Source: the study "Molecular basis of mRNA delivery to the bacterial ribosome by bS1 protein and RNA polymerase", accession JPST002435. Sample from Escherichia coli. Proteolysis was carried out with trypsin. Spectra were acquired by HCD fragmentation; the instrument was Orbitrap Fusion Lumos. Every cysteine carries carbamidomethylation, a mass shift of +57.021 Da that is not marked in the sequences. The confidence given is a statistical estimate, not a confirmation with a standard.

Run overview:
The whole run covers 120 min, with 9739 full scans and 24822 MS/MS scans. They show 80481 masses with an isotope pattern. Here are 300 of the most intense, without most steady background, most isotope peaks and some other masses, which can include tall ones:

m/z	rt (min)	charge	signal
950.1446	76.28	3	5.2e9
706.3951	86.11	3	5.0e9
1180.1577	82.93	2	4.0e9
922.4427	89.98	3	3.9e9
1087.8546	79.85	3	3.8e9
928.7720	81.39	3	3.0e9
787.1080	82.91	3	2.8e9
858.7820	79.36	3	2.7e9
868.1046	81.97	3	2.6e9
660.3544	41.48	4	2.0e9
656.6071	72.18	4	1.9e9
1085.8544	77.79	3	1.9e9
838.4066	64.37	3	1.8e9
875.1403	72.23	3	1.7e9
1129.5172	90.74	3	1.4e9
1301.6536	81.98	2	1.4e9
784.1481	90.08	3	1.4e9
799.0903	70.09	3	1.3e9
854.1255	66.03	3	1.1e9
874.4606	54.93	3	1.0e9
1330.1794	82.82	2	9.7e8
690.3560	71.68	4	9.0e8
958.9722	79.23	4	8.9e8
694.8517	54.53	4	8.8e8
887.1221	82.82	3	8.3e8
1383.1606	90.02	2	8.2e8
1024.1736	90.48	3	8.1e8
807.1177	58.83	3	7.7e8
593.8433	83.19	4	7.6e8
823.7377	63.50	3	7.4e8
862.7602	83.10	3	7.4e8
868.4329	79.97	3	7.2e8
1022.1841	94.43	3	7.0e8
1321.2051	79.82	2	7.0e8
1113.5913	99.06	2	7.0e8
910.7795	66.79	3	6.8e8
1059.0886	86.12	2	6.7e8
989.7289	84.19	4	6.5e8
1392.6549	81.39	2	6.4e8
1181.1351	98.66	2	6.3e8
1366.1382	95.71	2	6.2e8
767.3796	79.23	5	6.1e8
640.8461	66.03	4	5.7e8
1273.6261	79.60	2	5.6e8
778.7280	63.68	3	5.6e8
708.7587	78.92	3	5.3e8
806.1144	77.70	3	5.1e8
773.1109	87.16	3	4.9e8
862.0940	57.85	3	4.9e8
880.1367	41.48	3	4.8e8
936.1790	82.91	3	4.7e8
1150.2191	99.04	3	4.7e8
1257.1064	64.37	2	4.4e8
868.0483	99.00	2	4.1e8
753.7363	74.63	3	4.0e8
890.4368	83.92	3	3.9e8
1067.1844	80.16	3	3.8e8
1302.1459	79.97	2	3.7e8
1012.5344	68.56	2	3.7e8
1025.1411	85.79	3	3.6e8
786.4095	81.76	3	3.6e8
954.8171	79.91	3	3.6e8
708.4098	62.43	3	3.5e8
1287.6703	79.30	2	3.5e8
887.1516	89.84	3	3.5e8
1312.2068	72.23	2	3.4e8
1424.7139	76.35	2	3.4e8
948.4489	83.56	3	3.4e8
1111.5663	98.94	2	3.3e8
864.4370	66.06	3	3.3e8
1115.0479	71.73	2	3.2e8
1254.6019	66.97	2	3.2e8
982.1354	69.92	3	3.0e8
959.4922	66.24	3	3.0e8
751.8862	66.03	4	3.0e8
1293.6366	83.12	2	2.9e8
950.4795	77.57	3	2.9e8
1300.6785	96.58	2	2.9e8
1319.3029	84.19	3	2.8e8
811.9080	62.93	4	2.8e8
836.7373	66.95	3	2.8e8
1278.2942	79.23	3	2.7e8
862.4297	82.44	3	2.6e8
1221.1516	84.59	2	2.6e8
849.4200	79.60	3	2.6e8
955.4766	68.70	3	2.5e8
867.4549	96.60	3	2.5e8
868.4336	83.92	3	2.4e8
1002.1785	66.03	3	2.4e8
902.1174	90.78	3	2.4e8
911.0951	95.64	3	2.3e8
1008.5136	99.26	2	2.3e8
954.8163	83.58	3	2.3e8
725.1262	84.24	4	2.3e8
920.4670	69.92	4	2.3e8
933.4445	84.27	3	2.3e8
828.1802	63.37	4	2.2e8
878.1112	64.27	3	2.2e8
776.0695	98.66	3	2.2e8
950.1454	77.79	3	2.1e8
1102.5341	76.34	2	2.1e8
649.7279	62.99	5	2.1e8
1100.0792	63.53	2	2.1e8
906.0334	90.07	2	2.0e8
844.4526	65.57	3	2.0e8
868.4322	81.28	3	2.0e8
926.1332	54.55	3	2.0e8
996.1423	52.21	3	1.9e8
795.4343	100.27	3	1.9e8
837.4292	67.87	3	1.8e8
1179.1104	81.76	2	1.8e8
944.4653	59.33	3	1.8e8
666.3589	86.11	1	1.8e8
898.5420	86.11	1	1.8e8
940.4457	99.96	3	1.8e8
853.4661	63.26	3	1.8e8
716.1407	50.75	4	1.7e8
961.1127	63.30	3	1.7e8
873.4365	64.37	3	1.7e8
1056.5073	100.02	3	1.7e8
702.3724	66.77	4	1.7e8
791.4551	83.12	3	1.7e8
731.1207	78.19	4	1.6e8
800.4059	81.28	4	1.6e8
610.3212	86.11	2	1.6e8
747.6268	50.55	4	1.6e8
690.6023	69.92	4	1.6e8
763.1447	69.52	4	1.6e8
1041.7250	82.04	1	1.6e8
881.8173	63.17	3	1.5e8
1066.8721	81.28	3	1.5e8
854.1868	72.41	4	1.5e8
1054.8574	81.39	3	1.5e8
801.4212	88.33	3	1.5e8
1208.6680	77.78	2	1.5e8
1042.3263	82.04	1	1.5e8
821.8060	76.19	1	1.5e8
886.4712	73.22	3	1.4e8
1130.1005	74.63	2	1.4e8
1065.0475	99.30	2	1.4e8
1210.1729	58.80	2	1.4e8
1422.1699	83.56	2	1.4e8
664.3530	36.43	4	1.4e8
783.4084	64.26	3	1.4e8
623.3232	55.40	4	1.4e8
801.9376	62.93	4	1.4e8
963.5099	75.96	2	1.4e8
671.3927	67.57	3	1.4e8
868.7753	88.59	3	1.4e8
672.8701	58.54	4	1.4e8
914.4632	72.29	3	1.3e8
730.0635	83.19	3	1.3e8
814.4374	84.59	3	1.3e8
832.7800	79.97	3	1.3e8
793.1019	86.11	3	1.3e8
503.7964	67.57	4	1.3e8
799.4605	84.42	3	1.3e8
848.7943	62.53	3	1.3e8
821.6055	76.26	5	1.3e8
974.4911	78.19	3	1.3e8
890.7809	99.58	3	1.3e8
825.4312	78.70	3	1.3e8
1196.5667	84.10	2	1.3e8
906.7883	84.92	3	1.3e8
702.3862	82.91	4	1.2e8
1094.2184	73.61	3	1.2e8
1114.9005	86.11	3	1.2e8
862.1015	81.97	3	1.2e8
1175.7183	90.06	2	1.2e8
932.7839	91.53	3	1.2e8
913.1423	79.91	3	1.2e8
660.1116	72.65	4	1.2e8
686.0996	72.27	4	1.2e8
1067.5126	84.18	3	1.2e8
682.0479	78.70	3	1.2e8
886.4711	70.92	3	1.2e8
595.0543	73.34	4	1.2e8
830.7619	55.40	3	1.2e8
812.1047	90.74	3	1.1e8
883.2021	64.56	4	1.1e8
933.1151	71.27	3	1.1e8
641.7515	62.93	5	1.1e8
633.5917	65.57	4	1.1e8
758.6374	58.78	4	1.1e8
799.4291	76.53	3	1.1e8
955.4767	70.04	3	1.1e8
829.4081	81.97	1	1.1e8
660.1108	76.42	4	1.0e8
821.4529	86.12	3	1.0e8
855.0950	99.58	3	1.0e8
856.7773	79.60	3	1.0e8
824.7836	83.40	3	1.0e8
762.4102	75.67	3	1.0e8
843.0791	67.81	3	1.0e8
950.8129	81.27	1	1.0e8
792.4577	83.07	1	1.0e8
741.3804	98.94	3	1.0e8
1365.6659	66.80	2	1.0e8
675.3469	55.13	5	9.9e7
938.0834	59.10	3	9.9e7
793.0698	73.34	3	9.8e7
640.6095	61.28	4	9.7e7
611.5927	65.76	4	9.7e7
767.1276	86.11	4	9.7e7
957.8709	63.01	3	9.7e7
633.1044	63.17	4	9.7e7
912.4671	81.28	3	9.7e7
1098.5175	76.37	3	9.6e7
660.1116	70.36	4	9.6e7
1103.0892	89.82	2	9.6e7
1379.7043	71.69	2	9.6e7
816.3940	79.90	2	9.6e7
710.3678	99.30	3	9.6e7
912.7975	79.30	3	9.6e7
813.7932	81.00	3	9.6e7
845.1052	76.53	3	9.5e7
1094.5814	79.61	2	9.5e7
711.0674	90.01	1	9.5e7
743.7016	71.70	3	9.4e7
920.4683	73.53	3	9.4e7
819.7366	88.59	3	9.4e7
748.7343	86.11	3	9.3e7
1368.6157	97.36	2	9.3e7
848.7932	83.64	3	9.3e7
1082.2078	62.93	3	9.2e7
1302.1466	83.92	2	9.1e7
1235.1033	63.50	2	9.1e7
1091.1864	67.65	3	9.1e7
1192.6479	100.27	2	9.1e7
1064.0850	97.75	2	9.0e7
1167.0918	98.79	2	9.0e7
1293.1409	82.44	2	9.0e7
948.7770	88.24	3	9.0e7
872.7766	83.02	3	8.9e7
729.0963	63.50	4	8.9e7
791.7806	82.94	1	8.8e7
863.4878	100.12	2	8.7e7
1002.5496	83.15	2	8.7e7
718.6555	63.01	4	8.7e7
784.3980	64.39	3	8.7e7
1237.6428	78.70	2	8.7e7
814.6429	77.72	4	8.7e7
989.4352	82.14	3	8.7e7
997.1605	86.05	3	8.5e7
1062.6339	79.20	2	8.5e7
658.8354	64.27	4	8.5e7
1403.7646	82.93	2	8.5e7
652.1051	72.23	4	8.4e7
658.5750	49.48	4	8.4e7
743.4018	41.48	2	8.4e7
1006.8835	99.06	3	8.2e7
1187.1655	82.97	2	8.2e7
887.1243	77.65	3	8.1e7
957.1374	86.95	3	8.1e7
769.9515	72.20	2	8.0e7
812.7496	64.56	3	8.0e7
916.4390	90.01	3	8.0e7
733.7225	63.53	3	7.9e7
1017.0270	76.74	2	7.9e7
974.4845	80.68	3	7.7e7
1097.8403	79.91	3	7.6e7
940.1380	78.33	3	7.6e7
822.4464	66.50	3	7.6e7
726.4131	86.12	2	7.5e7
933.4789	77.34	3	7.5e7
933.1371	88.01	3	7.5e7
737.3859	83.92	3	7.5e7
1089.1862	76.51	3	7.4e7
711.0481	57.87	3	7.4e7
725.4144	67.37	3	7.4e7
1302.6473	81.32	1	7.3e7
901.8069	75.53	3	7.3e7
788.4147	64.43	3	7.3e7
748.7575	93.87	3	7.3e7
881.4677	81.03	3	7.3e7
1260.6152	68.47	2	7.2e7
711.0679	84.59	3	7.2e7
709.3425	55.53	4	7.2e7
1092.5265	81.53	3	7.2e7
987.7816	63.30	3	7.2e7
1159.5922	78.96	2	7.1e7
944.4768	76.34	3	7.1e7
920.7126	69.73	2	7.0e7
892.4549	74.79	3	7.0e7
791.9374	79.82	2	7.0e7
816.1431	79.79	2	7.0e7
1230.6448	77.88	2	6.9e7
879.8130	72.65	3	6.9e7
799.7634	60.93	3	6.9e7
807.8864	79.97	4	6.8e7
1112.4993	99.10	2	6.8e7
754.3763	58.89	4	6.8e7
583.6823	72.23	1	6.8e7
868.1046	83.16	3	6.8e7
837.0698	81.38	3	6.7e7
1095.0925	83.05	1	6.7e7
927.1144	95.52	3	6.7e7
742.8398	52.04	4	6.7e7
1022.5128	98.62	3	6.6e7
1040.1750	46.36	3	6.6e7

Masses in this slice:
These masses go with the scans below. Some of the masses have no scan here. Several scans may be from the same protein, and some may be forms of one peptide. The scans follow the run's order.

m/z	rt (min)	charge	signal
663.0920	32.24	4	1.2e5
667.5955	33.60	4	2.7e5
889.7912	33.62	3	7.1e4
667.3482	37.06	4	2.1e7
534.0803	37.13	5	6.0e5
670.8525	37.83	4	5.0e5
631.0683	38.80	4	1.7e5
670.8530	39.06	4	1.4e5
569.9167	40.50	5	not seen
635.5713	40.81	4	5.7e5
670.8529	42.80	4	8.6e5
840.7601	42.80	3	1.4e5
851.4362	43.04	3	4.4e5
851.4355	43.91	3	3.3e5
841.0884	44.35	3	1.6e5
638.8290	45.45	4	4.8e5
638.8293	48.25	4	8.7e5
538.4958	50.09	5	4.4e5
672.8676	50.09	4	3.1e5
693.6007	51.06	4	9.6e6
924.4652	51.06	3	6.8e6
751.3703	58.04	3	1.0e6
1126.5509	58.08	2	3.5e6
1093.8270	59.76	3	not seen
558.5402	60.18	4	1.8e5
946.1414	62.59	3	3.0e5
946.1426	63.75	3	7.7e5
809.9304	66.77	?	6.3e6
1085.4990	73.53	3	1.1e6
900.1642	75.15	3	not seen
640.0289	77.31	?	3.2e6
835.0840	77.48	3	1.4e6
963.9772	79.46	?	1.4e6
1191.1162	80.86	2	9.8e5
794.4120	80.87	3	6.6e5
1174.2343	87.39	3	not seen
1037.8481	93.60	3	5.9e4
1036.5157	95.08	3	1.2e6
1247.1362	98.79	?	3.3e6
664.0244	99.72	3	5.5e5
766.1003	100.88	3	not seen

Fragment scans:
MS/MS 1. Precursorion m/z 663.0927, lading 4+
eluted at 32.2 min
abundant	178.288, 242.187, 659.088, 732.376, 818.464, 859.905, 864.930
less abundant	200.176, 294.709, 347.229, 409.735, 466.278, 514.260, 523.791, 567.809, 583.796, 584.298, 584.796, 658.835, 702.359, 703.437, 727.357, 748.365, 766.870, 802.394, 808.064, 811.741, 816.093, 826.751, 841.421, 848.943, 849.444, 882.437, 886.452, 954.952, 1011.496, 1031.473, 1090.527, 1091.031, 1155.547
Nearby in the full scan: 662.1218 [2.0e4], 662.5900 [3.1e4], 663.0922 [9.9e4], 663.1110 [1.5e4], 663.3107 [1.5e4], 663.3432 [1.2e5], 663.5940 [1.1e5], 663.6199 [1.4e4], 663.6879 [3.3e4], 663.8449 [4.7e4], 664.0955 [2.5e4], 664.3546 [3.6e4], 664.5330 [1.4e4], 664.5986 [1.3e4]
Labelled peaks:
347.229 y3+ +VTK
294.709 y5++ +LK
703.437 y6+ +D
818.464 y7+ +D
409.735 y7++
466.278 y8++ +I
523.791 y9++ +D
702.359 y13++
514.260 y14+++ +H
954.952 y18++
1011.496 y19++ +I
1090.527 y21++ +SA
727.357 y21+++
808.064 y23+++ +LE
766.870 b15++
802.394 b16++ +A
859.905 b17++ +D
1031.473 b20++ +IDD
200.176 a2+
658.835 parent-NH3++++
242.187 LK internal
659.088 parent-NH3++++ 13C
1091.031 y21++ 13C
Interpretation: KVLESAIAN(-nh3)AEHNDGADIDDLKVTK
Estimated confidence: 55%
Other candidates: KVLESAIANAEHN(-nh3)DGADIDDLKVTK, 10%
The site of the modification is ambiguous.

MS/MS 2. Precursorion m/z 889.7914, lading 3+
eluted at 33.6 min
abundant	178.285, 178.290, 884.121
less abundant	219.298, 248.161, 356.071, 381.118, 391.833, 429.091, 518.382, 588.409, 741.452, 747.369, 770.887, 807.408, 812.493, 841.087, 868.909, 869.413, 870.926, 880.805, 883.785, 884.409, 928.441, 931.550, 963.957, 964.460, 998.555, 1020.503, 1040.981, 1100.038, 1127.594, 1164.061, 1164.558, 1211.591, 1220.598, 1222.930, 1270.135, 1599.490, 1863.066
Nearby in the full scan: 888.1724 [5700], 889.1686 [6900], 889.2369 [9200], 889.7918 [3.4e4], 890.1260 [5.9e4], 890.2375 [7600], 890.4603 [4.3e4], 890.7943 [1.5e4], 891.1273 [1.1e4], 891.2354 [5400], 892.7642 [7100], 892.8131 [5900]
Labelled peaks:
248.161 y2+ +TK
588.409 y5+ +LKV
931.550 y8+ +IDD
770.887 y14++
870.926 y16++ +AE
928.441 y17++ +N(deam)
963.957 y18++ +A
1020.503 y19++ +I
1164.061 y22++ +ESA
1220.598 y23++ +L
1270.135 y24++ +V
741.452 b7+
812.493 b8+ +A
998.555 b10+ +N(deam)A
1127.594 b11+ +E
747.369 b14++ +HND
868.909 b17++ +GAD
1211.591 y23-H2O++
883.785 parent-H2O+++
884.121 parent-NH3+++
869.413 b17++ 13C
964.460 y18++ 13C
1164.558 y22++ 13C
Interpretation: KVLESAIAN(deam)AEHNDGADIDDLKVTK
Estimated confidence: 99%
Other candidates: nothing close

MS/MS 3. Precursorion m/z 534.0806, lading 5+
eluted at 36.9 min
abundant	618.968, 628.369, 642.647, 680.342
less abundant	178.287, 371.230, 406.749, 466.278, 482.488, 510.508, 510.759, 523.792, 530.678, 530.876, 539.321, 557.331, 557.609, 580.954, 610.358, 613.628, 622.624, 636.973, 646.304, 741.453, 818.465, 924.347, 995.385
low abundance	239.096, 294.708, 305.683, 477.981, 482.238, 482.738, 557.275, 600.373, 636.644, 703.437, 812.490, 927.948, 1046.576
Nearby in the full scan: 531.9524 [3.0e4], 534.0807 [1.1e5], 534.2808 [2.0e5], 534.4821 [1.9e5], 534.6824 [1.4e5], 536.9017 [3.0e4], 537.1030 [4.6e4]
Compared with scan 2, the neutral mass is about 0.99 Da lighter. The peaks in common include that scan's b7+ and b8+. Shifted by that mass, divided by the ion's charge: that scan's y17++ to 927.948.
Labelled peaks:
294.708 y5++
703.437 y6+ +D
818.465 y7+ +D
466.278 y8++ +I
1046.576 y9+ +D
523.792 y9++
557.275 y15+++
580.954 y16+++ +A
927.948 y17++ +N
618.968 y17+++
642.647 y18+++ +A
680.342 y19+++ +I
557.331 b5+
628.369 b6+ +A
741.453 b7+ +I
371.230 b7++
812.490 b8+ +A
406.749 b8++
539.321 b5-H2O+
610.358 b6-H2O+
305.683 b6-H2O++
600.373 a6+
530.678 parent-NH3^5
530.876 parent-NH3^5 13C
557.609 y15+++ 13C
Interpretation: KVLESAIANAEHNDGADIDDLKVTK
Estimated confidence: 90%
Other candidates: nothing close

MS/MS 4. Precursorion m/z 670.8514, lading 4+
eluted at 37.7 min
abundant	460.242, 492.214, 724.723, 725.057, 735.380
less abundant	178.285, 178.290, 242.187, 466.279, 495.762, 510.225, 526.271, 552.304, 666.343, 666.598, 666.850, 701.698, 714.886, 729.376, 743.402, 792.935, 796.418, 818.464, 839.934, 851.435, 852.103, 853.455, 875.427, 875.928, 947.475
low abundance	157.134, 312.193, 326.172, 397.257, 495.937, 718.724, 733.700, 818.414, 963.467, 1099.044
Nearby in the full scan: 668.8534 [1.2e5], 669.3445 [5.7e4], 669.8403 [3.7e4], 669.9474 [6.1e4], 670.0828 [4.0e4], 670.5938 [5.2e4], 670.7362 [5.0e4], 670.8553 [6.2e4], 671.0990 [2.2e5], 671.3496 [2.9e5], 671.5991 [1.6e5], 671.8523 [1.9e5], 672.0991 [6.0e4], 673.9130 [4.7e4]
Labelled peaks:
818.464 y7+
466.279 y8++ +I
963.467 y18++
1099.044 y21++ +SAI
818.414 y23+++ +LE(me)
851.435 y24+++ +V
875.427 b17++
666.598 parent-NH3++++
666.850 parent-NH3++++ 13C
875.928 b17++ 13C
Interpretation: KVLE(me)SAIANAEHNDGADIDDLKVTK
Estimated confidence: 20%
Other candidates: K(me)VLESAIANAEHNDGADIDDLKVTK, 15%
The site of the modification is ambiguous.

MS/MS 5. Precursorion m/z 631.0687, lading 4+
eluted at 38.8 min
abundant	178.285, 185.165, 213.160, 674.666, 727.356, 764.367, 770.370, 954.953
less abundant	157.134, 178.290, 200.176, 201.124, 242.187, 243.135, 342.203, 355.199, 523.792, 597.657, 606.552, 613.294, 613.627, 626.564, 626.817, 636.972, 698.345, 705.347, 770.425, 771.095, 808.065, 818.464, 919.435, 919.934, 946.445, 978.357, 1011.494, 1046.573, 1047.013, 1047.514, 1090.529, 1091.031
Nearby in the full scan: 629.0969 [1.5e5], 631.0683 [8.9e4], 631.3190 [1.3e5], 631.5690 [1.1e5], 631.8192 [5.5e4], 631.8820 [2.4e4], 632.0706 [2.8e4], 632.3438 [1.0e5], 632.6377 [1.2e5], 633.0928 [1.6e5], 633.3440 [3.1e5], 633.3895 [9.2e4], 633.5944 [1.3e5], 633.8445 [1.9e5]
Labelled peaks:
818.464 y7+
1046.573 y9+ +DI
523.792 y9++
919.435 y17++
613.294 y17+++
954.953 y18++ +A
636.972 y18+++
1011.494 y19++ +I
674.666 y19+++
1047.013 y20++ +A
698.345 y20+++
1090.529 y21++ +S
727.356 y21+++
770.370 y22+++ +E
808.065 y23+++ +L
213.160 b2+ +VL
342.203 b3+ +E
946.445 y18-NH3++
185.165 a2+
626.564 parent-H2O++++
626.817 parent-NH3++++
201.124 VT internal
242.187 LK internal
243.135 LE internal
613.627 y17+++ 13C
919.934 y17++ 13C
1047.514 y20++ 13C
1091.031 y21++ 13C
Interpretation: VLESAIAN(-nh3)AEHNDGADIDDLKVTK
Estimated confidence: 20%
Other candidates: VLESAIANAEHN(-nh3)DGADIDDLKVTK, 20%
The site of the modification is ambiguous.

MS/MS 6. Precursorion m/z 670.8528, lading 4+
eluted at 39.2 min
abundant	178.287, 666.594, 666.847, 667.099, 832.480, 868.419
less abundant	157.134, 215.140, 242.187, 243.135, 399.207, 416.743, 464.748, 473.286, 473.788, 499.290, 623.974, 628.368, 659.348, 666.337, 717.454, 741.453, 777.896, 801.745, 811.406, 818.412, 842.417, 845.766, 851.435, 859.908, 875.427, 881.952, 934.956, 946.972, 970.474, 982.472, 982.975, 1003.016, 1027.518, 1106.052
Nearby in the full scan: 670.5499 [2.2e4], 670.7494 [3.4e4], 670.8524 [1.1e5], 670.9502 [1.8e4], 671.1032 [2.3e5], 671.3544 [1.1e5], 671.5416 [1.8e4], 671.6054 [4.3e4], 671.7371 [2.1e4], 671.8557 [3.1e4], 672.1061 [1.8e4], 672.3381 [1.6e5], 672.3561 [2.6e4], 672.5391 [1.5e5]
Labelled peaks: nothing assigned
Interpretation: no confident match

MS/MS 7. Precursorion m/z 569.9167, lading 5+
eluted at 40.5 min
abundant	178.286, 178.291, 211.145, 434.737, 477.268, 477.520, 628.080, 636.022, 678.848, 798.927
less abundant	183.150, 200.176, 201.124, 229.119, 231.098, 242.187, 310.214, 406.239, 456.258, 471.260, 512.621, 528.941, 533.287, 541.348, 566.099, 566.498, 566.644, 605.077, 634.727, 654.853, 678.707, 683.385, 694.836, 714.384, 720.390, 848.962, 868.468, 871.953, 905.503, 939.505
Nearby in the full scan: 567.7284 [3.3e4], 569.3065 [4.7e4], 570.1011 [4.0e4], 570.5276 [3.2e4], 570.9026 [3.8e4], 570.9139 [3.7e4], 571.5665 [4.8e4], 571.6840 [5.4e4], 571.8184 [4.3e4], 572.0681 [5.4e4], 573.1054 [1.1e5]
Labelled peaks:
798.927 y14++
636.022 y17+++ +PLV
678.707 y19+++ +GA
456.258 b4+
683.385 b7+ +LGG
868.468 b9+ +QG
434.737 b9++
939.505 b10+ +A
310.214 PLV internal
Interpretation: RDIALGGQGAPLVPAFHHALLAHPTER selected as M+1
Estimated confidence: 60%
Other candidates: nothing close

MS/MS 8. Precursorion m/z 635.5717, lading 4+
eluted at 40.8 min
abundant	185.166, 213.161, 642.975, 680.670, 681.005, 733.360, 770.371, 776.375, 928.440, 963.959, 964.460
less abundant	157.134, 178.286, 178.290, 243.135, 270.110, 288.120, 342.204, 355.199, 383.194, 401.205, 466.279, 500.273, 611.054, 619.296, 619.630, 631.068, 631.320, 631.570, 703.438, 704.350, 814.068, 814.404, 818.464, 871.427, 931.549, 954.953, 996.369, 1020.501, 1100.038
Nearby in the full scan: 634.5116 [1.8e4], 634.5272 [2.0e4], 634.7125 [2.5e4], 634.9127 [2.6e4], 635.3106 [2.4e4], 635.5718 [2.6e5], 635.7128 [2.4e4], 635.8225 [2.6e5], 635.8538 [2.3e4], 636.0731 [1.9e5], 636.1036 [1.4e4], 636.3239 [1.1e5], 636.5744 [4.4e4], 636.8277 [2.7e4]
Labelled peaks:
703.438 y6+
818.464 y7+ +D
931.549 y8+ +I
466.279 y8++
928.440 y17++
619.296 y17+++
963.959 y18++ +A
642.975 y18+++
1020.501 y19++ +I
680.670 y19+++
704.350 y20+++ +A
733.360 y21+++ +S
776.375 y22+++ +E
814.068 y23+++ +L
213.161 b2+ +VL
342.204 b3+ +E
500.273 b5+ +SA
954.953 y18-H2O++
185.166 a2+
631.068 parent-H2O++++
631.320 parent-NH3++++
243.135 LE internal
270.110 ESA-H2O internal
288.120 ESA internal
401.205 LESA internal
619.630 y17+++ 13C
631.570 parent-NH3++++ 13C
681.005 y19+++ 13C
814.404 y23+++ 13C
964.460 y18++ 13C
Interpretation: VLESAIANAEHN(deam)DGADIDDLKVTK
Estimated confidence: 50%
Other candidates: VLESAIAN(deam)AEHNDGADIDDLKVTK, 35%
The site of the modification is ambiguous.

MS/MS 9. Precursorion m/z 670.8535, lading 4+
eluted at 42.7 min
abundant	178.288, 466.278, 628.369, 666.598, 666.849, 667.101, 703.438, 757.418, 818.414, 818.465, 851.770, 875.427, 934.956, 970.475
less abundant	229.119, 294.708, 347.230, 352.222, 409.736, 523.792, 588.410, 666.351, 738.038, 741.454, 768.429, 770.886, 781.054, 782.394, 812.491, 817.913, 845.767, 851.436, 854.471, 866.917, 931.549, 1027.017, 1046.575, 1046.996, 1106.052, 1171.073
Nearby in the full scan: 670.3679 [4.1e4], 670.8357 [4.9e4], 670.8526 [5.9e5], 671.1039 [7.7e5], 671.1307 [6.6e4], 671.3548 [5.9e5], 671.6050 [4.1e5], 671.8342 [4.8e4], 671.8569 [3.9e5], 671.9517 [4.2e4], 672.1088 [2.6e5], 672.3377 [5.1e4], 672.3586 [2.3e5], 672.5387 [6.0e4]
Against scan 3, the neutral mass is about 14.02 Da heavier. Shared peaks include scan 3's b7+, b8+, y5++, y6+, y7+, y8++, y9+ and y9++. Moved by the same mass, divided by the ion's charge: that scan's y17++ to 934.956.
Labelled peaks:
347.230 y3+ +VTK
588.410 y5+ +LK
294.708 y5++
703.438 y6+ +D
352.222 y6++
818.465 y7+ +D
409.736 y7++
931.549 y8+ +I
466.278 y8++
1046.575 y9+ +D
523.792 y9++
770.886 y14++
934.956 y17++ +NAE(me)
970.475 y18++ +A
1027.017 y19++ +I
1106.052 y21++ +SA
818.414 y23+++ +LE
851.436 y24+++ +V
628.369 b6+
741.454 b7+ +I
812.491 b8+ +A
782.394 b15++
817.913 b16++ +A
875.427 b17++ +D
1046.996 b20++ +IDD
866.917 b17-NH3++
666.351 parent-H2O++++
666.598 parent-NH3++++
229.119 DI internal
666.849 parent-NH3++++ 13C
667.101 parent-NH3++++ 13C2
851.770 y24+++ 13C
Interpretation: KVLESAIANAE(me)HNDGADIDDLKVTK
Estimated confidence: 80%
Other candidates: nothing close

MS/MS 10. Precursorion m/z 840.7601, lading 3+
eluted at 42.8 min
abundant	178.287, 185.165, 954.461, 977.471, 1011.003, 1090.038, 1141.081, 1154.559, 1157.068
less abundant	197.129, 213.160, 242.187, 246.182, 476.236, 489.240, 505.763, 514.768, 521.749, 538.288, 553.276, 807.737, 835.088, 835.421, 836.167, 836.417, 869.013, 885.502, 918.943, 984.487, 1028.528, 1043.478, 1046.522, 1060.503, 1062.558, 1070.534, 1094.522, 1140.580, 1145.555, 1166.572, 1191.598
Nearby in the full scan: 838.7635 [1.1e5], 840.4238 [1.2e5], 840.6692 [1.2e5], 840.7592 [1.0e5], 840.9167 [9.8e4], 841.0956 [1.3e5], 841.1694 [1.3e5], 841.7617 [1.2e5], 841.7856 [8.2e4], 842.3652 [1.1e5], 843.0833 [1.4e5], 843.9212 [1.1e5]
Labelled peaks: nothing assigned
Interpretation: no reliable match

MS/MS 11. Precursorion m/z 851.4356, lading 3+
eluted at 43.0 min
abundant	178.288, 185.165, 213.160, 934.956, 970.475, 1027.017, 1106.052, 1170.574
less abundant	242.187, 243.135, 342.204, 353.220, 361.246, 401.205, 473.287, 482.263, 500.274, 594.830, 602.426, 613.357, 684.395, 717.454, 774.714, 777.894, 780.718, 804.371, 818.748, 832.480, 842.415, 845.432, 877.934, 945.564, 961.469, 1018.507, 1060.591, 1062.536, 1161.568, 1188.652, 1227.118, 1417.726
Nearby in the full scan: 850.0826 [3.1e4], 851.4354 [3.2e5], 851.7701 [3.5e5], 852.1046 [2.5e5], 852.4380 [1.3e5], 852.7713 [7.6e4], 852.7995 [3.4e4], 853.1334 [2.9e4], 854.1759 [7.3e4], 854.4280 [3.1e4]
Labelled peaks:
361.246 y3+ +VTK(me)
602.426 y5+ +LK
717.454 y6+ +D
832.480 y7+ +D
945.564 y8+ +I
473.287 y8++
1060.591 y9+ +D
1188.652 y11+ +GA
594.830 y11++
1417.726 y13+ +ND
777.894 y14++ +H
842.415 y15++ +E
877.934 y16++ +A
934.956 y17++ +N
970.475 y18++ +A
1027.017 y19++ +I
1062.536 y20++ +A
1106.052 y21++ +S
1170.574 y22++ +E
780.718 y22+++
1227.118 y23++ +L
213.160 b2+ +VL
342.204 b3+ +E
500.274 b5+ +SA
613.357 b6+ +I
684.395 b7+ +A
804.371 b16++
961.469 y18-H2O++
1018.507 y19-NH3++
1161.568 y22-H2O++
482.263 b5-H2O+
185.165 a2+
845.432 parent-H2O+++
242.187 LK internal
243.135 LE internal
401.205 LESA internal
Interpretation: VLESAIANAEHNDGADIDDLKVTK(me)
Estimated confidence: 35%
Other candidates: VLESAIANAEHNDGADIDDLK(me)VTK, 30%; VLESAIANAEHNDGADIDD(me)LKVTK, 10%
The site of the modification is ambiguous.

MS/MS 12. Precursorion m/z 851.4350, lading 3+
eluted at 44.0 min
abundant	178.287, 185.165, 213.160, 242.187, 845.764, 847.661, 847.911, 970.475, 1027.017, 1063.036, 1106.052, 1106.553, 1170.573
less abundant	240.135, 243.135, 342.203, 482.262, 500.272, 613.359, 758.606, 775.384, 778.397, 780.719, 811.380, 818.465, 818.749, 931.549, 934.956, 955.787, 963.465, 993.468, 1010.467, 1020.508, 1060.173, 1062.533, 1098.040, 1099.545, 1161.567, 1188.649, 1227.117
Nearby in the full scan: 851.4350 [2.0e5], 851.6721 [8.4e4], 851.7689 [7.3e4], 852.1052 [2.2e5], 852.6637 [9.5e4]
Labelled peaks: nothing assigned
Interpretation: no peptide assigned

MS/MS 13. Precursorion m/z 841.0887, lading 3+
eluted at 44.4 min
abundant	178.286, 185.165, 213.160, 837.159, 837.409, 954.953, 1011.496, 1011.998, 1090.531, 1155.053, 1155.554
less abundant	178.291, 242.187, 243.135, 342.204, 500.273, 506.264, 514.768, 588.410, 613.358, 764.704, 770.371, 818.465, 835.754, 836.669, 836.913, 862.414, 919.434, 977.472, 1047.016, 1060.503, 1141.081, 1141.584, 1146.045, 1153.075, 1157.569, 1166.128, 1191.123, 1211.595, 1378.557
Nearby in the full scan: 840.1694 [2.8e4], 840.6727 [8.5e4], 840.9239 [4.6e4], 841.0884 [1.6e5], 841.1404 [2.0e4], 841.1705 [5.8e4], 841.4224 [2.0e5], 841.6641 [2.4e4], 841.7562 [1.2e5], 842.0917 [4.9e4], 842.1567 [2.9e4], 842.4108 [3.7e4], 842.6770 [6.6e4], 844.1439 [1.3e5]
Labelled peaks:
588.410 y5+
818.465 y7+ +DD
862.414 y16++
919.434 y17++ +N
954.953 y18++ +A
1011.496 y19++ +I
1047.016 y20++ +A
1090.531 y21++ +S
1155.053 y22++ +E
770.371 y22+++
1211.595 y23++ +L
213.160 b2+ +VL
342.204 b3+ +E
500.273 b5+ +SA
613.358 b6+ +I
1146.045 y22-H2O++
185.165 a2+
242.187 LK internal
243.135 LE internal
1011.998 y19++ 13C
1155.554 y22++ 13C
Interpretation: VLESAIANAEHN(-nh3)DGADIDDLKVTK
Estimated confidence: 30%
Other candidates: nothing close

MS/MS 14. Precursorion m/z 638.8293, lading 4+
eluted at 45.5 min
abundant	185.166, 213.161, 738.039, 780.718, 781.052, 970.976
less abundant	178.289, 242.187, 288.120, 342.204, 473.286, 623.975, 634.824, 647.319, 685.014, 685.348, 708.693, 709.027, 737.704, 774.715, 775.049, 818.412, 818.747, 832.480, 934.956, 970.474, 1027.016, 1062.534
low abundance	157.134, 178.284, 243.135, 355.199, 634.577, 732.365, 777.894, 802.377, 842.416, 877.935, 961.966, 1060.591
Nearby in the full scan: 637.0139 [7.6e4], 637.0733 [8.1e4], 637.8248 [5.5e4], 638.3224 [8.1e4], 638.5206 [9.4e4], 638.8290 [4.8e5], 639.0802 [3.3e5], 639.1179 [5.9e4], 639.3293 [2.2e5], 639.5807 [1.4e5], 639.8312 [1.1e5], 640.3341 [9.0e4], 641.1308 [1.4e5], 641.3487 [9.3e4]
Labelled peaks: nothing assigned
Interpretation: no confident match

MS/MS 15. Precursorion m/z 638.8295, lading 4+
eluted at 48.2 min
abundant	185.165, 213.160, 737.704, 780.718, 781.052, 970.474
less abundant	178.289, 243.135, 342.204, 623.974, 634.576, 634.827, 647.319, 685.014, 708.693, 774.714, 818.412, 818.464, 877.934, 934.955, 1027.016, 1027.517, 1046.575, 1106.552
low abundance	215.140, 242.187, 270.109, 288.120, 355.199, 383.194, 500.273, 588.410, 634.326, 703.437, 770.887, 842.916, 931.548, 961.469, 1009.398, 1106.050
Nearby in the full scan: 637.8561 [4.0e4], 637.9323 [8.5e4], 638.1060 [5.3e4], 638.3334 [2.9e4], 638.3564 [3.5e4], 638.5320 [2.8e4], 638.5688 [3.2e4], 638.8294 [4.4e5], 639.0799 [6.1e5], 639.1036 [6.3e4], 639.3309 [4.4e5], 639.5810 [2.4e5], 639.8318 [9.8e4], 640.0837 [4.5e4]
Relative to scan 3, this peptide measures about 114.08 Da lighter. Recurring here: that scan's y6+, y7+ and y9+.
Labelled peaks:
588.410 y5+
703.437 y6+ +D
818.464 y7+ +D
931.548 y8+ +I
1046.575 y9+ +D
770.887 y14++
877.934 y16++ +AE(me)
934.955 y17++ +N
970.474 y18++ +A
647.319 y18+++
1027.016 y19++ +I
685.014 y19+++
708.693 y20+++ +A
1106.050 y21++ +S
737.704 y21+++
780.718 y22+++ +E
818.412 y23+++ +L
213.160 b2+ +VL
342.204 b3+ +E
500.273 b5+ +SA
961.469 y18-H2O++
185.165 a2+
634.326 parent-H2O++++
634.576 parent-NH3++++
215.140 LE-CO internal
242.187 LK internal
243.135 LE internal
270.109 ESA-H2O internal
288.120 ESA internal
634.827 parent-NH3++++ 13C
781.052 y22+++ 13C
1027.517 y19++ 13C
1106.552 y21++ 13C
Interpretation: VLESAIANAE(me)HNDGADIDDLKVTK
Estimated confidence: 80%
Other candidates: nothing close

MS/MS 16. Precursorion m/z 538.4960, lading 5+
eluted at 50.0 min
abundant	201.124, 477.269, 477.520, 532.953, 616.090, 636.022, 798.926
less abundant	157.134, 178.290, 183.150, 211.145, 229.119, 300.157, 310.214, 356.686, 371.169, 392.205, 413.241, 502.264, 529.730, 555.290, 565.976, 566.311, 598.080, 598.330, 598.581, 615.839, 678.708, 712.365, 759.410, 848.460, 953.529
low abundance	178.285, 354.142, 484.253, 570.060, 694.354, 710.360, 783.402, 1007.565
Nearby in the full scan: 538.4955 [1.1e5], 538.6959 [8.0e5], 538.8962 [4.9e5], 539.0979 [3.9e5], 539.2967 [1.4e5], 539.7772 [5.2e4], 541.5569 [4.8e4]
Labelled peaks:
502.264 y4+
710.360 y6+ +AH
1007.565 y9+ +ALL
798.926 y14++
532.953 y14+++
848.460 y15++ +V
565.976 y15+++
953.529 y17++ +PL
636.022 y17+++
678.708 y19+++ +GA
759.410 y22+++ +GGQ
229.119 b2+ +DI
300.157 b3+ +A
413.241 b4+ +L
712.365 b8+
783.402 b9+ +A
484.253 y4-H2O+
694.354 b8-H2O+
201.124 a2+
183.150 PL-CO internal
211.145 PL internal
310.214 PLV internal
566.311 y15+++ 13C
Interpretation: DIALGGQGAPLVPAFHHALLAHPTER
Estimated confidence: 90%
Other candidates: nothing close

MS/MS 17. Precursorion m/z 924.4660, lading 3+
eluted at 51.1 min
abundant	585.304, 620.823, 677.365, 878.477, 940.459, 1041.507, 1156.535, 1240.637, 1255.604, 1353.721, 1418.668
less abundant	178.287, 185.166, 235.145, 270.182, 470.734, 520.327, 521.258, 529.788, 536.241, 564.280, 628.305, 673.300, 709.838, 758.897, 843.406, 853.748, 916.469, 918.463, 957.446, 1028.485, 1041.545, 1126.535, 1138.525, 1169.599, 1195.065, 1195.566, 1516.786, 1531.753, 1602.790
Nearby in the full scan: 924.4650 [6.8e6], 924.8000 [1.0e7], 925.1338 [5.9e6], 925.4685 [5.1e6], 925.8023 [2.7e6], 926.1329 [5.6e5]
Labelled peaks:
536.241 y4+
673.300 y5+ +H
843.406 y7+ +GL
940.459 y8+ +P
470.734 y8++
1041.507 y9+ +T
521.258 y9++
1156.535 y10+ +D
1255.604 y11+ +V
628.305 y11++
1418.668 y12+ +Y
709.838 y12++
1531.753 y13+ +I
1602.790 y14+ +A
1126.535 y20++
1195.065 y21++ +H
853.748 y23+++ +GI
270.182 b3+ +IVG
520.327 b5+ +IH
878.477 b9+
1041.545 b10+ +Y
1169.599 b11+ +Q
585.304 b11++
1240.637 b12+ +A
620.823 b12++
1353.721 b13+ +I
677.365 b13++
1516.786 b14+ +Y
758.897 b14++
916.469 b17++ +VDT
1138.525 y10-H2O+
185.166 a2+
918.463 parent-H2O+++
1195.566 y21++ 13C
Interpretation: IVGIHTEGAYQAIYVDTPGLHMEEK
Estimated confidence: 99%
Other candidates: nothing close

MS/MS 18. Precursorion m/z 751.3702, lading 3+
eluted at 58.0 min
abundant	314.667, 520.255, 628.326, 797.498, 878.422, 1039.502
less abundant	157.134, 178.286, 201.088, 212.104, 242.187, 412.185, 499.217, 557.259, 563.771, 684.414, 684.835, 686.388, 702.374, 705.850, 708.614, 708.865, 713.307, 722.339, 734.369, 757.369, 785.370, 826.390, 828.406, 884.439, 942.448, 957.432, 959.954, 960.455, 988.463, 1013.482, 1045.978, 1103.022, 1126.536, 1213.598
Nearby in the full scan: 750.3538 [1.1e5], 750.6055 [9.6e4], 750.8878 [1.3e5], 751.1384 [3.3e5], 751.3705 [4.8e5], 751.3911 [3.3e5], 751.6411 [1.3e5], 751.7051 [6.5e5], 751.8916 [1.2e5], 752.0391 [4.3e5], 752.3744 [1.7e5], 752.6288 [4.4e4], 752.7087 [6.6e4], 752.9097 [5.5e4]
Labelled peaks:
628.326 y5+
314.667 y5++
757.369 y6+ +E
828.406 y7+ +A
942.448 y8+ +N
1039.502 y9+ +P
520.255 y9++
1126.536 y10+ +S
563.771 y10++
684.835 y12++ +EI
734.369 y13++ +V
201.088 b2+ +AE
557.259 b6+
785.370 b8+ +DL
884.439 b9+ +V
1013.482 b10+ +E
1213.598 b12+ +IS
212.104 PN internal
412.185 PNAE internal
Interpretation: AEEAGVDLVEISPNAEPPVCR
Estimated confidence: 99%
Other candidates: nothing close

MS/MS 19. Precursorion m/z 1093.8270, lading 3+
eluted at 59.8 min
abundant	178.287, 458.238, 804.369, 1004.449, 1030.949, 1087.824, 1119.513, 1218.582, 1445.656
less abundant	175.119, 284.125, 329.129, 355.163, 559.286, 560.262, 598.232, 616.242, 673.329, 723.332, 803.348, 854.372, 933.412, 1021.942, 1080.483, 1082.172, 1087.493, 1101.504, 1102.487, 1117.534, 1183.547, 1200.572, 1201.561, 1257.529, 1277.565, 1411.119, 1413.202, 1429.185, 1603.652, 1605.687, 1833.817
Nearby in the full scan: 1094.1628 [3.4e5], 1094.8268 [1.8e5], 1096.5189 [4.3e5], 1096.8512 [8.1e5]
Labelled peaks:
175.119 y1+ +R
458.238 y4+ +PGE
559.286 y5+ +T
673.329 y6+ +N
804.369 y7+ +M
933.412 y8+ +E
1004.449 y9+ +A
1117.534 y10+ +L
1277.565 y11+ +C
1445.656 y13+ +PA
723.332 y13++
1605.687 y14+ +C
803.348 y14++
1030.949 y19++
1080.483 y20++ +V
1119.513 b11+
1218.582 b12+ +V
1833.817 b18+
1021.942 y19-H2O++
1101.504 b11-H2O+
1102.487 b11-NH3+
1200.572 b12-H2O+
1201.561 b12-NH3+
1087.493 parent-H2O+++
1087.824 parent-NH3+++
284.125 PDA internal
329.129 CPA internal
355.163 PDAA internal
616.242 PDAATC internal
Interpretation: QSTGGTMNTQIVPDAATCPACLAEMNTPGER selected as M+1
Estimated confidence: 90%
Other candidates: nothing close

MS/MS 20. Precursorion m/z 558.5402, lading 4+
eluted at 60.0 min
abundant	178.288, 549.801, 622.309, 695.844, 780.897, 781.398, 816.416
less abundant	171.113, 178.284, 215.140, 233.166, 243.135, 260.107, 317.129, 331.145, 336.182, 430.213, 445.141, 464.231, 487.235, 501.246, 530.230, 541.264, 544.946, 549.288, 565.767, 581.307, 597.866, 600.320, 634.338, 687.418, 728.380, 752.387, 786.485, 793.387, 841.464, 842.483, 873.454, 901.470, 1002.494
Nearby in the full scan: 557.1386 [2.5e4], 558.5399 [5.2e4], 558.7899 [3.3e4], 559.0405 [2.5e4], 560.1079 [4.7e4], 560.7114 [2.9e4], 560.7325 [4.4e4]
Labelled peaks:
581.307 y5+
793.387 y7+ +PD
501.246 y9++ +AH
565.767 y10++ +E
622.309 y11++ +I
695.844 y12++ +F
464.231 y12+++
752.387 y13++ +L
780.897 y14++ +G
816.416 y15++ +A
901.470 y17++ +GL
634.338 y18+++ +V
260.107 b3+ +AGM
331.145 b4+ +A
430.213 b5+ +V
487.235 b6+ +G
600.320 b7+ +L
728.380 b9+ +AG
841.464 b10+ +L
171.113 AV internal
215.140 IE-CO internal
243.135 IE internal
781.398 y14++ 13C
Interpretation: AGMAVGLAGLFIEAHPDPEHAK
Estimated confidence: 99%
Other candidates: nothing close

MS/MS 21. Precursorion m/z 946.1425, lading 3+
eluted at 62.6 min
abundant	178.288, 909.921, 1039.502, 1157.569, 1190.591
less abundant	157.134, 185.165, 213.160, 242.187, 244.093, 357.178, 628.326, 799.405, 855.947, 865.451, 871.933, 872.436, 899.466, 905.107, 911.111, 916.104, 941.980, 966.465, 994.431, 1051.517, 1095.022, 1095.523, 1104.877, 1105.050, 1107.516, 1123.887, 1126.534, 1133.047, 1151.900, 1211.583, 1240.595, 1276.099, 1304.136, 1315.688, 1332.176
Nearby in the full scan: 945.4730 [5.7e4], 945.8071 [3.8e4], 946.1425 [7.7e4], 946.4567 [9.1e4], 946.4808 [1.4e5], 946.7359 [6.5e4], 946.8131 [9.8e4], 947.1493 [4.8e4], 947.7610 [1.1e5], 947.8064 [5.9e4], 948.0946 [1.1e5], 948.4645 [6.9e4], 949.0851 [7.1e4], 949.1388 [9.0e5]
Labelled peaks:
628.326 y5+
1039.502 y9+
1126.534 y10+ +S
1190.591 y22++
799.405 b15++
855.947 b16++ +I
899.466 b17++ +S
1105.050 b21++
357.178 EAGV internal
Interpretation: E(me)ALEKAEEAGVDLVEISPNAEPPVCR
Estimated confidence: 15%
Other candidates: EALE(me)KAEEAGVDLVEISPNAEPPVCR, 15%
The site of the modification is ambiguous.

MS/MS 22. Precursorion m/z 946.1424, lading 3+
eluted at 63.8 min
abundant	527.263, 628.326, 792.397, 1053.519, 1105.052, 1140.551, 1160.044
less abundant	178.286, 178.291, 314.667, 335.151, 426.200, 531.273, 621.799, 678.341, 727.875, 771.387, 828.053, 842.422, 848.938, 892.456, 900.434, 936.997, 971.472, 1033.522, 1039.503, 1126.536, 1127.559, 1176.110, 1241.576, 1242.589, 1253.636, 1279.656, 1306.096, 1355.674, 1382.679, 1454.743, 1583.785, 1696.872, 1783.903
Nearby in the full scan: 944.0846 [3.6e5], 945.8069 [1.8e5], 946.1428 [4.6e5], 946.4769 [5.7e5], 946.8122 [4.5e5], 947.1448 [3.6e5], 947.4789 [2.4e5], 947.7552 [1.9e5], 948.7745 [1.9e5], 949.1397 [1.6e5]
Labelled peaks:
335.151 y2+ +CR
531.273 y4+ +PV
628.326 y5+ +P
314.667 y5++
842.422 y7+ +AE(me)
1053.519 y9+ +PN
527.263 y9++
1140.551 y10+ +S
1253.636 y11+ +I
1382.679 y12+ +E
771.387 b7+
900.434 b8+ +E
971.472 b9+ +A
1127.559 b11+ +GV
1242.589 b12+ +D
621.799 b12++
1355.674 b13+ +L
678.341 b13++
1454.743 b14+ +V
727.875 b14++
1583.785 b15+ +E
792.397 b15++
1696.872 b16+ +I
848.938 b16++
1783.903 b17+ +S
892.456 b17++
1033.522 b20++ +PNA
1105.052 b21++ +E(me)
426.200 PNAE(me) internal
Interpretation: EALEKAEEAGVDLVEISPNAE(me)PPVCR
Estimated confidence: 90%
Other candidates: nothing close

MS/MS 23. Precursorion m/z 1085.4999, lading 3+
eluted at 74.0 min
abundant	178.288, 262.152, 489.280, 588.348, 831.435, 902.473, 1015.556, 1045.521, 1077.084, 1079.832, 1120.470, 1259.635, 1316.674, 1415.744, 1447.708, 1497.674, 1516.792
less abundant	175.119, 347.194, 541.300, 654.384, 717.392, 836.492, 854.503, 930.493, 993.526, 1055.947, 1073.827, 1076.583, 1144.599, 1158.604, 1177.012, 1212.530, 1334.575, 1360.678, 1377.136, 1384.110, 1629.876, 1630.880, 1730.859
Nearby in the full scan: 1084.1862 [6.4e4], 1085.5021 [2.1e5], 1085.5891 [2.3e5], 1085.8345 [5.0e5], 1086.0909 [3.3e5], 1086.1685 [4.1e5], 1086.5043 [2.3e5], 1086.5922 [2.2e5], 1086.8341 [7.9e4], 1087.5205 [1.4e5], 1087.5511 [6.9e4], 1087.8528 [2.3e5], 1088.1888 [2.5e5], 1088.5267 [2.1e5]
Labelled peaks:
175.119 y1+ +R
262.152 y2+ +S
489.280 y4+ +NI
588.348 y5+ +V
717.392 y6+ +E
831.435 y7+ +N
902.473 y8+ +A
1015.556 y9+ +L
1144.599 y10+ +E
1259.635 y11+ +D
1360.678 y12+ +T
1447.708 y13+ +S
1055.947 b17++
1120.470 b18++ +E
1177.012 b19++ +L
1212.530 b20++ +A
1079.832 parent-NH3+++
Interpretation: TLCQWIDAHQDYEFSTDELANEVNISR
Estimated confidence: 90%
Other candidates: nothing close

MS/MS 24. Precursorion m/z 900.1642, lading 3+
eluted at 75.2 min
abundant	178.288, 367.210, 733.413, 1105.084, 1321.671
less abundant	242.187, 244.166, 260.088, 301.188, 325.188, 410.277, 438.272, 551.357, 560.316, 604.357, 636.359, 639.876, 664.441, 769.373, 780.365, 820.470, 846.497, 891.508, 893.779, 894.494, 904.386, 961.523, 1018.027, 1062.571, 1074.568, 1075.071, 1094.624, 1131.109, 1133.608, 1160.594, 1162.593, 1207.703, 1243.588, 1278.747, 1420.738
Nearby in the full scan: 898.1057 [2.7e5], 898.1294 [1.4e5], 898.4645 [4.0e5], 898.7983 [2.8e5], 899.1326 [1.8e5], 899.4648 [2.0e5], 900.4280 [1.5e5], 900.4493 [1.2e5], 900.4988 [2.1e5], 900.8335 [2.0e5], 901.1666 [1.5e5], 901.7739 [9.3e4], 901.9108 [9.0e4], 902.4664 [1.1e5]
Labelled peaks:
636.359 y5+
733.413 y6+ +P
367.210 y6++
846.497 y7+ +I
961.523 y8+ +D
1062.571 y9+ +T
1133.608 y10+ +A
1321.671 y12+ +GM
1420.738 y13+ +V
1018.027 y20++
1074.568 y21++ +L
1131.109 y22++ +L
325.188 b3+ +LPN
438.272 b4+ +I
551.357 b5+ +L
664.441 b6+ +L
1094.624 b11+
1207.703 b12+ +I
1278.747 b13+ +A
410.277 a4+
894.494 parent-NH3+++
1075.071 y21++ 13C
Interpretation: LPNILLNGTTGIAVGMATDIPPHNLR
Estimated confidence: 99%
Other candidates: nothing close

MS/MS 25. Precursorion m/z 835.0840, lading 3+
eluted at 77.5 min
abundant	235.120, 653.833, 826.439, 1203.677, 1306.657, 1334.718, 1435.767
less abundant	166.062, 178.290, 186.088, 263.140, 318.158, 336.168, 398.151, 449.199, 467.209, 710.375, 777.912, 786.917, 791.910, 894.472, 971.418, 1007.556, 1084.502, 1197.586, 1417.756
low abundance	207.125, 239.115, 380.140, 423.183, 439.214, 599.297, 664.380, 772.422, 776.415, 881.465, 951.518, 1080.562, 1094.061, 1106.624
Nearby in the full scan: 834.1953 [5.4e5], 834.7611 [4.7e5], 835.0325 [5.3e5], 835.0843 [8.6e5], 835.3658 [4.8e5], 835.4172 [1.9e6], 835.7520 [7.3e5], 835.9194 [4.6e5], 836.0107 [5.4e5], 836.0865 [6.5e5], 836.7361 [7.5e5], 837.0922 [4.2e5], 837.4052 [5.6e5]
Labelled peaks:
951.518 y8+
1080.562 y9+ +E
1306.657 y11+ +PE
653.833 y11++
710.375 y12++ +L
1094.061 y19++
186.088 b2+ +GQ
971.418 b9+
1084.502 b10+ +L
1197.586 b11+ +L
Interpretation: GQMPEDEIALLPEEYQVESVVK
Estimated confidence: 90%
Other candidates: nothing close

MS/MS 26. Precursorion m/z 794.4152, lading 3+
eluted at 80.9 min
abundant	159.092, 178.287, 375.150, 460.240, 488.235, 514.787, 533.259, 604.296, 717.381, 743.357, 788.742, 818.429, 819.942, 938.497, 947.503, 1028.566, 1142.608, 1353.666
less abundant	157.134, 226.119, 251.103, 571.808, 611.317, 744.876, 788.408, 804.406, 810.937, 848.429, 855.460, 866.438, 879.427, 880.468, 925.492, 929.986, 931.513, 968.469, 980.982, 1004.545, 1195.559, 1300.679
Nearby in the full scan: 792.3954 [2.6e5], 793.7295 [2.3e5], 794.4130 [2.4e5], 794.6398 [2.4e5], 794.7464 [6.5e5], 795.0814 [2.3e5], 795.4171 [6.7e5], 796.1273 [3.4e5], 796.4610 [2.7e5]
Labelled peaks:
533.259 y5+
604.296 y6+ +A
717.381 y7+ +I
818.429 y8+ +T
931.513 y9+ +L
1028.566 y10+ +P
514.787 y10++
1142.608 y11+ +N
571.808 y11++
1300.679 y13+ +GT
819.942 y16++ +PQL
855.460 y17++ +A
947.503 y19++ +PS
375.150 b3+ +MGW
488.235 b4+ +L
743.357 b7+ +PSA
968.469 b9+ +PQ
1353.666 b13+
810.937 y16-H2O++
938.497 y19-H2O++
460.240 a4+
788.408 parent-H2O+++
788.742 parent-NH3+++
226.119 PQ internal
611.317 PQLGTN internal
159.092 imm(W)
Interpretation: MGWLPSAPQLGTNPLTIAGEAEK
Estimated confidence: 99%
Other candidates: nothing close

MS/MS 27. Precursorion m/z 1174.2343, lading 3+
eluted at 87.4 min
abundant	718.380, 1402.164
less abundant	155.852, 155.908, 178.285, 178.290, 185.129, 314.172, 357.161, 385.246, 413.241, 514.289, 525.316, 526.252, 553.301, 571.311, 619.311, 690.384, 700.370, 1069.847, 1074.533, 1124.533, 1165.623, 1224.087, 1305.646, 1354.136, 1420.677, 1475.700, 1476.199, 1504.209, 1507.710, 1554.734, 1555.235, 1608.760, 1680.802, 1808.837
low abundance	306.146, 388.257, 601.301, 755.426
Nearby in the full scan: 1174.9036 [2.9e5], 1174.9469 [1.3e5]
Labelled peaks:
388.257 y4+
525.316 y5+ +H
755.426 y7+ +MV
1305.646 y12+
1420.677 y13+ +D
1507.710 y14+ +S
1608.760 y15+ +T
1808.837 y17+ +EA
1224.087 y23++
1402.164 y26++ +PCV
1475.700 y27++ +F
1504.209 y28++ +G
1554.734 y29++ +T
1069.847 y30+++ +V
185.129 b2+ +LA
314.172 b3+ +E
413.241 b4+ +V
514.289 b5+ +T
571.311 b6+ +G
718.380 b7+ +F
1074.533 b10+ +PCV
553.301 b6-H2O+
700.370 b7-H2O+
385.246 a4+
690.384 a7+
306.146 TGF internal
357.161 PCV internal
526.252 PAEDL internal
1555.235 y29++ 13C
Interpretation: LAEVTGFPCVPAEDLIEATSDCGAYVMVHGALK
Estimated confidence: 90%
Other candidates: nothing close

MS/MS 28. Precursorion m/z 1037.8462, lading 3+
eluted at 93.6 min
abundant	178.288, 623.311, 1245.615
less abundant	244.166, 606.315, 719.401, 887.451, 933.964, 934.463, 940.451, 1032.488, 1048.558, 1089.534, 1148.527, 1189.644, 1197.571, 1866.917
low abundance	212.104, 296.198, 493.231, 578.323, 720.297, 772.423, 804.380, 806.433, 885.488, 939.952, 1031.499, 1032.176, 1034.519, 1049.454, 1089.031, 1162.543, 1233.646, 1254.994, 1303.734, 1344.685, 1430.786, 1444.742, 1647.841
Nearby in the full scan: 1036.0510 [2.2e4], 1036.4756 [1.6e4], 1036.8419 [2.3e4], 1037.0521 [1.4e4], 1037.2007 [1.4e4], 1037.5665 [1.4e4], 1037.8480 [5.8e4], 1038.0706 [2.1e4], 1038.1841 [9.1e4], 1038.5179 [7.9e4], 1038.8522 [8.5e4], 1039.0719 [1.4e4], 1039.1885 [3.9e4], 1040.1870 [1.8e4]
Labelled peaks:
244.166 y2+ +PK
772.423 y7+
887.451 y8+ +D
1034.519 y9+ +F
1245.615 y11+ +PN
623.311 y11++
1344.685 y12+ +V
939.952 y17++
1032.488 y19++ +GQ
1089.031 y20++ +L
493.231 b4+
606.315 b5+ +L
719.401 b6+ +L
806.433 b7+ +S
1048.558 b9+ +EL
1233.646 b11+ +GQ
1866.917 b17+
1444.742 b14-H2O+
578.323 a5+
1032.176 parent-NH3+++
212.104 PN internal
940.451 y17++ 13C
1089.534 y20++ 13C
Interpretation: YSELLLSELGQGTADW(kyn)VPNFDGTLQEPK
Estimated confidence: 40%
Other candidates: nothing close

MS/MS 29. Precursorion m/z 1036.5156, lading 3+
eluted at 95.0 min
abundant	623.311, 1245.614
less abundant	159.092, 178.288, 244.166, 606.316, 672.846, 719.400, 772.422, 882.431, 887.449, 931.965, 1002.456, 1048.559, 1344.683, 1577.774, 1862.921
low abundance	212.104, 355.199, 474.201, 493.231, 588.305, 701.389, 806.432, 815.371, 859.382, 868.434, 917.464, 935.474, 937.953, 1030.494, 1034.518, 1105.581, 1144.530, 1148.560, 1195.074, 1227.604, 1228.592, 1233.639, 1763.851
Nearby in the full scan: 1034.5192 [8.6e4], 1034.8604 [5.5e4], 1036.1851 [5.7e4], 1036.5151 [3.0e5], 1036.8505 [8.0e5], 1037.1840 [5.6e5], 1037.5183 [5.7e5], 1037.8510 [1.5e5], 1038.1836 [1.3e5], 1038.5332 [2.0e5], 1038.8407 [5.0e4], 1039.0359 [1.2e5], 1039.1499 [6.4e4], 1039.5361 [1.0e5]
Labelled peaks:
244.166 y2+ +PK
772.422 y7+
887.449 y8+ +D
1034.518 y9+ +F
1148.560 y10+ +N
1245.614 y11+ +P
623.311 y11++
1344.683 y12+ +V
672.846 y12++
937.953 y17++
1030.494 y19++ +GQ
1195.074 y22++ +SEL
493.231 b4+
606.316 b5+ +L
719.400 b6+ +L
806.432 b7+ +S
935.474 b8+ +E
1048.559 b9+ +L
1105.581 b10+ +G
1233.639 b11+ +Q
1577.774 b15+
1763.851 b16+ +W
1862.921 b17+ +V
355.199 y3-H2O+
1227.604 y11-H2O+
1228.592 y11-NH3+
588.305 b5-H2O+
701.389 b6-H2O+
917.464 b8-H2O+
212.104 PN internal
474.201 TADW internal
159.092 imm(W)
Interpretation: YSELLLSELGQGTADWVPNFDGTLQEPK
Estimated confidence: 99%
Other candidates: nothing close

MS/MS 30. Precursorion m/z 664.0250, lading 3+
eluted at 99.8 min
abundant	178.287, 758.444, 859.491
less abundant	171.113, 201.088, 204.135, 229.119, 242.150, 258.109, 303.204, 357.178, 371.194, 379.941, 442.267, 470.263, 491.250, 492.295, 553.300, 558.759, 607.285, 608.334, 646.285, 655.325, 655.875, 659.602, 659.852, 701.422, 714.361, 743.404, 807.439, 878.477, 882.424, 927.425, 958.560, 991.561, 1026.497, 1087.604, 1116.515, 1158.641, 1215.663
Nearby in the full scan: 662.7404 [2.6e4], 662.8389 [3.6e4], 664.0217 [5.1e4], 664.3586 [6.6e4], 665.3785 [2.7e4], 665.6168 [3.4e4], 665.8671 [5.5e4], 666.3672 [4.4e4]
Labelled peaks:
492.295 y4+
807.439 y7+ +DTV
878.477 y8+ +A
991.561 y9+ +L
229.119 b2+ +ID
882.424 b9-H2O+
Interpretation: IDVADVGETVLADTVGFIR
Estimated confidence: 90%
Other candidates: nothing close

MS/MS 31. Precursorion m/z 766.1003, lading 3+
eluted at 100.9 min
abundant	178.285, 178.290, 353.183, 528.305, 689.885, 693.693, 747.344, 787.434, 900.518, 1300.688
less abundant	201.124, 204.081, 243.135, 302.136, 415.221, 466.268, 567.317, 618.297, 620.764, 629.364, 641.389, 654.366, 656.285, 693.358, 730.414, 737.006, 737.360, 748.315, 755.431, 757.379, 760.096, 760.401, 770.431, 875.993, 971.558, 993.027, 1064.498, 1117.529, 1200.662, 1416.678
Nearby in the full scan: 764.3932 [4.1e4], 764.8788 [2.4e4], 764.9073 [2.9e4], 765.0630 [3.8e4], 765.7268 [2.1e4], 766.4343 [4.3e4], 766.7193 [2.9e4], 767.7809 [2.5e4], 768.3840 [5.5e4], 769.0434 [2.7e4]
Labelled peaks:
629.364 y6+
730.414 y7+ +T
787.434 y8+ +G
900.518 y9+ +I
971.558 y10+ +A
1200.662 y13+ +GAT
302.136 b3+ +TAE
415.221 b4+ +L
528.305 b5+ +L
641.389 b6+ +L
770.431 b7+ +E
875.993 y18-H2O++
760.096 parent-H2O+++
Interpretation: TAELLLEVNLGATAIGTGLNTPK
Estimated confidence: 99%
Other candidates: nothing close

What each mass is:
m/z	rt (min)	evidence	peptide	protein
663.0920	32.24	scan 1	KVLESAIAN(-nh3)AEHNDGADIDDLKVTK (uncertain)	rplV, if the peptide is right
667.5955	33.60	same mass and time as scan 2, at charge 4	KVLESAIAN(deam)AEHNDGADIDDLKVTK	rplV
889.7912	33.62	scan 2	KVLESAIAN(deam)AEHNDGADIDDLKVTK	rplV
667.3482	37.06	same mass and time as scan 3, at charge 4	KVLESAIANAEHNDGADIDDLKVTK	rplV
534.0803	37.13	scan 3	KVLESAIANAEHNDGADIDDLKVTK	rplV
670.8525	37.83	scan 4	KVLE(me)SAIANAEHNDGADIDDLKVTK (only a guess)	rplV, if the peptide is right
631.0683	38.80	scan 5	VLESAIAN(-nh3)AEHNDGADIDDLKVTK (only a guess)	rplV, if the peptide is right
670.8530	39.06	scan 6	unknown	-
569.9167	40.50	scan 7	RDIALGGQGAPLVPAFHHALLAHPTER selected as M+1 (uncertain)	anmK, if the peptide is right
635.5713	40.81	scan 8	VLESAIANAEHN(deam)DGADIDDLKVTK (site uncertain)	rplV
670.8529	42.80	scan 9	KVLESAIANAE(me)HNDGADIDDLKVTK (uncertain)	rplV, if the peptide is right
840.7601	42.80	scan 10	unknown	-
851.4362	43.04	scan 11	VLESAIANAEHNDGADIDDLKVTK(me) (only a guess)	rplV, if the peptide is right
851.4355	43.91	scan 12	unknown	-
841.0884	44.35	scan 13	VLESAIANAEHN(-nh3)DGADIDDLKVTK (only a guess)	rplV, if the peptide is right
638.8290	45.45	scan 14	unknown	-
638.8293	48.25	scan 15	VLESAIANAE(me)HNDGADIDDLKVTK (uncertain)	rplV, if the peptide is right
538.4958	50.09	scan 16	DIALGGQGAPLVPAFHHALLAHPTER	anmK
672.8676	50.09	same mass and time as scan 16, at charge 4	DIALGGQGAPLVPAFHHALLAHPTER	anmK
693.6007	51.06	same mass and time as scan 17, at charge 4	IVGIHTEGAYQAIYVDTPGLHMEEK	era
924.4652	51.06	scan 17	IVGIHTEGAYQAIYVDTPGLHMEEK	era
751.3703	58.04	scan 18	AEEAGVDLVEISPNAEPPVCR	infC
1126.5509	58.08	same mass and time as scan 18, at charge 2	AEEAGVDLVEISPNAEPPVCR	infC
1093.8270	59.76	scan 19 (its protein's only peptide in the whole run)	QSTGGTMNTQIVPDAATCPACLAEMNTPGER selected as M+1	hypF (rests on one peptide)
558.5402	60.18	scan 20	AGMAVGLAGLFIEAHPDPEHAK	kdsA
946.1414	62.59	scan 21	E(me)ALEKAEEAGVDLVEISPNAEPPVCR (only a guess)	infC, if the peptide is right
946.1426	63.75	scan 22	EALEKAEEAGVDLVEISPNAE(me)PPVCR	infC
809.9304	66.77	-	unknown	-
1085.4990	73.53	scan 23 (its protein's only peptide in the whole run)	TLCQWIDAHQDYEFSTDELANEVNISR	dcuR (rests on one peptide)
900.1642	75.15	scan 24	LPNILLNGTTGIAVGMATDIPPHNLR	parC
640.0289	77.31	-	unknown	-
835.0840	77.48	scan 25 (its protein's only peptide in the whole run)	GQMPEDEIALLPEEYQVESVVK	rsmG (rests on one peptide)
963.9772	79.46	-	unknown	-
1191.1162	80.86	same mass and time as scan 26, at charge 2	MGWLPSAPQLGTNPLTIAGEAEK	narG
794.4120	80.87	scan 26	MGWLPSAPQLGTNPLTIAGEAEK	narG
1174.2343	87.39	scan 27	LAEVTGFPCVPAEDLIEATSDCGAYVMVHGALK	aspA
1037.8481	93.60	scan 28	YSELLLSELGQGTADW(kyn)VPNFDGTLQEPK (only a guess)	parC, if the peptide is right
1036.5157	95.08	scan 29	YSELLLSELGQGTADWVPNFDGTLQEPK	parC
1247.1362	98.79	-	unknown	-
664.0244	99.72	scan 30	IDVADVGETVLADTVGFIR	hflX
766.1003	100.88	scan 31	TAELLLEVNLGATAIGTGLNTPK	aspA

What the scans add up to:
- Scans 2, 3 and 8: 2 peptides of Large ribosomal subunit protein uL22 (rplV, P61177). These scans cover residues 49-73 of its 110 residues. Scans 1, 4, 5, 9, 11, 13 and 15 may belong here too.
- Scans 18 and 22: 2 peptides of Translation initiation factor IF-3 (infC, P0A709). These scans cover residues 41-66 of its 180 residues. Scan 21 may belong here too.
- Scans 24 and 29: 2 peptides of DNA topoisomerase 4 subunit A (parC, P0AFI3). These scans cover residues 128-155 and 161-186 of its 752 residues. Scan 28 may belong here too.
- Scans 27 and 31: 2 peptides of Aspartate ammonia-lyase (aspA, Q8XDS0). These scans cover residues 221-243 and 253-285 of its 478 residues.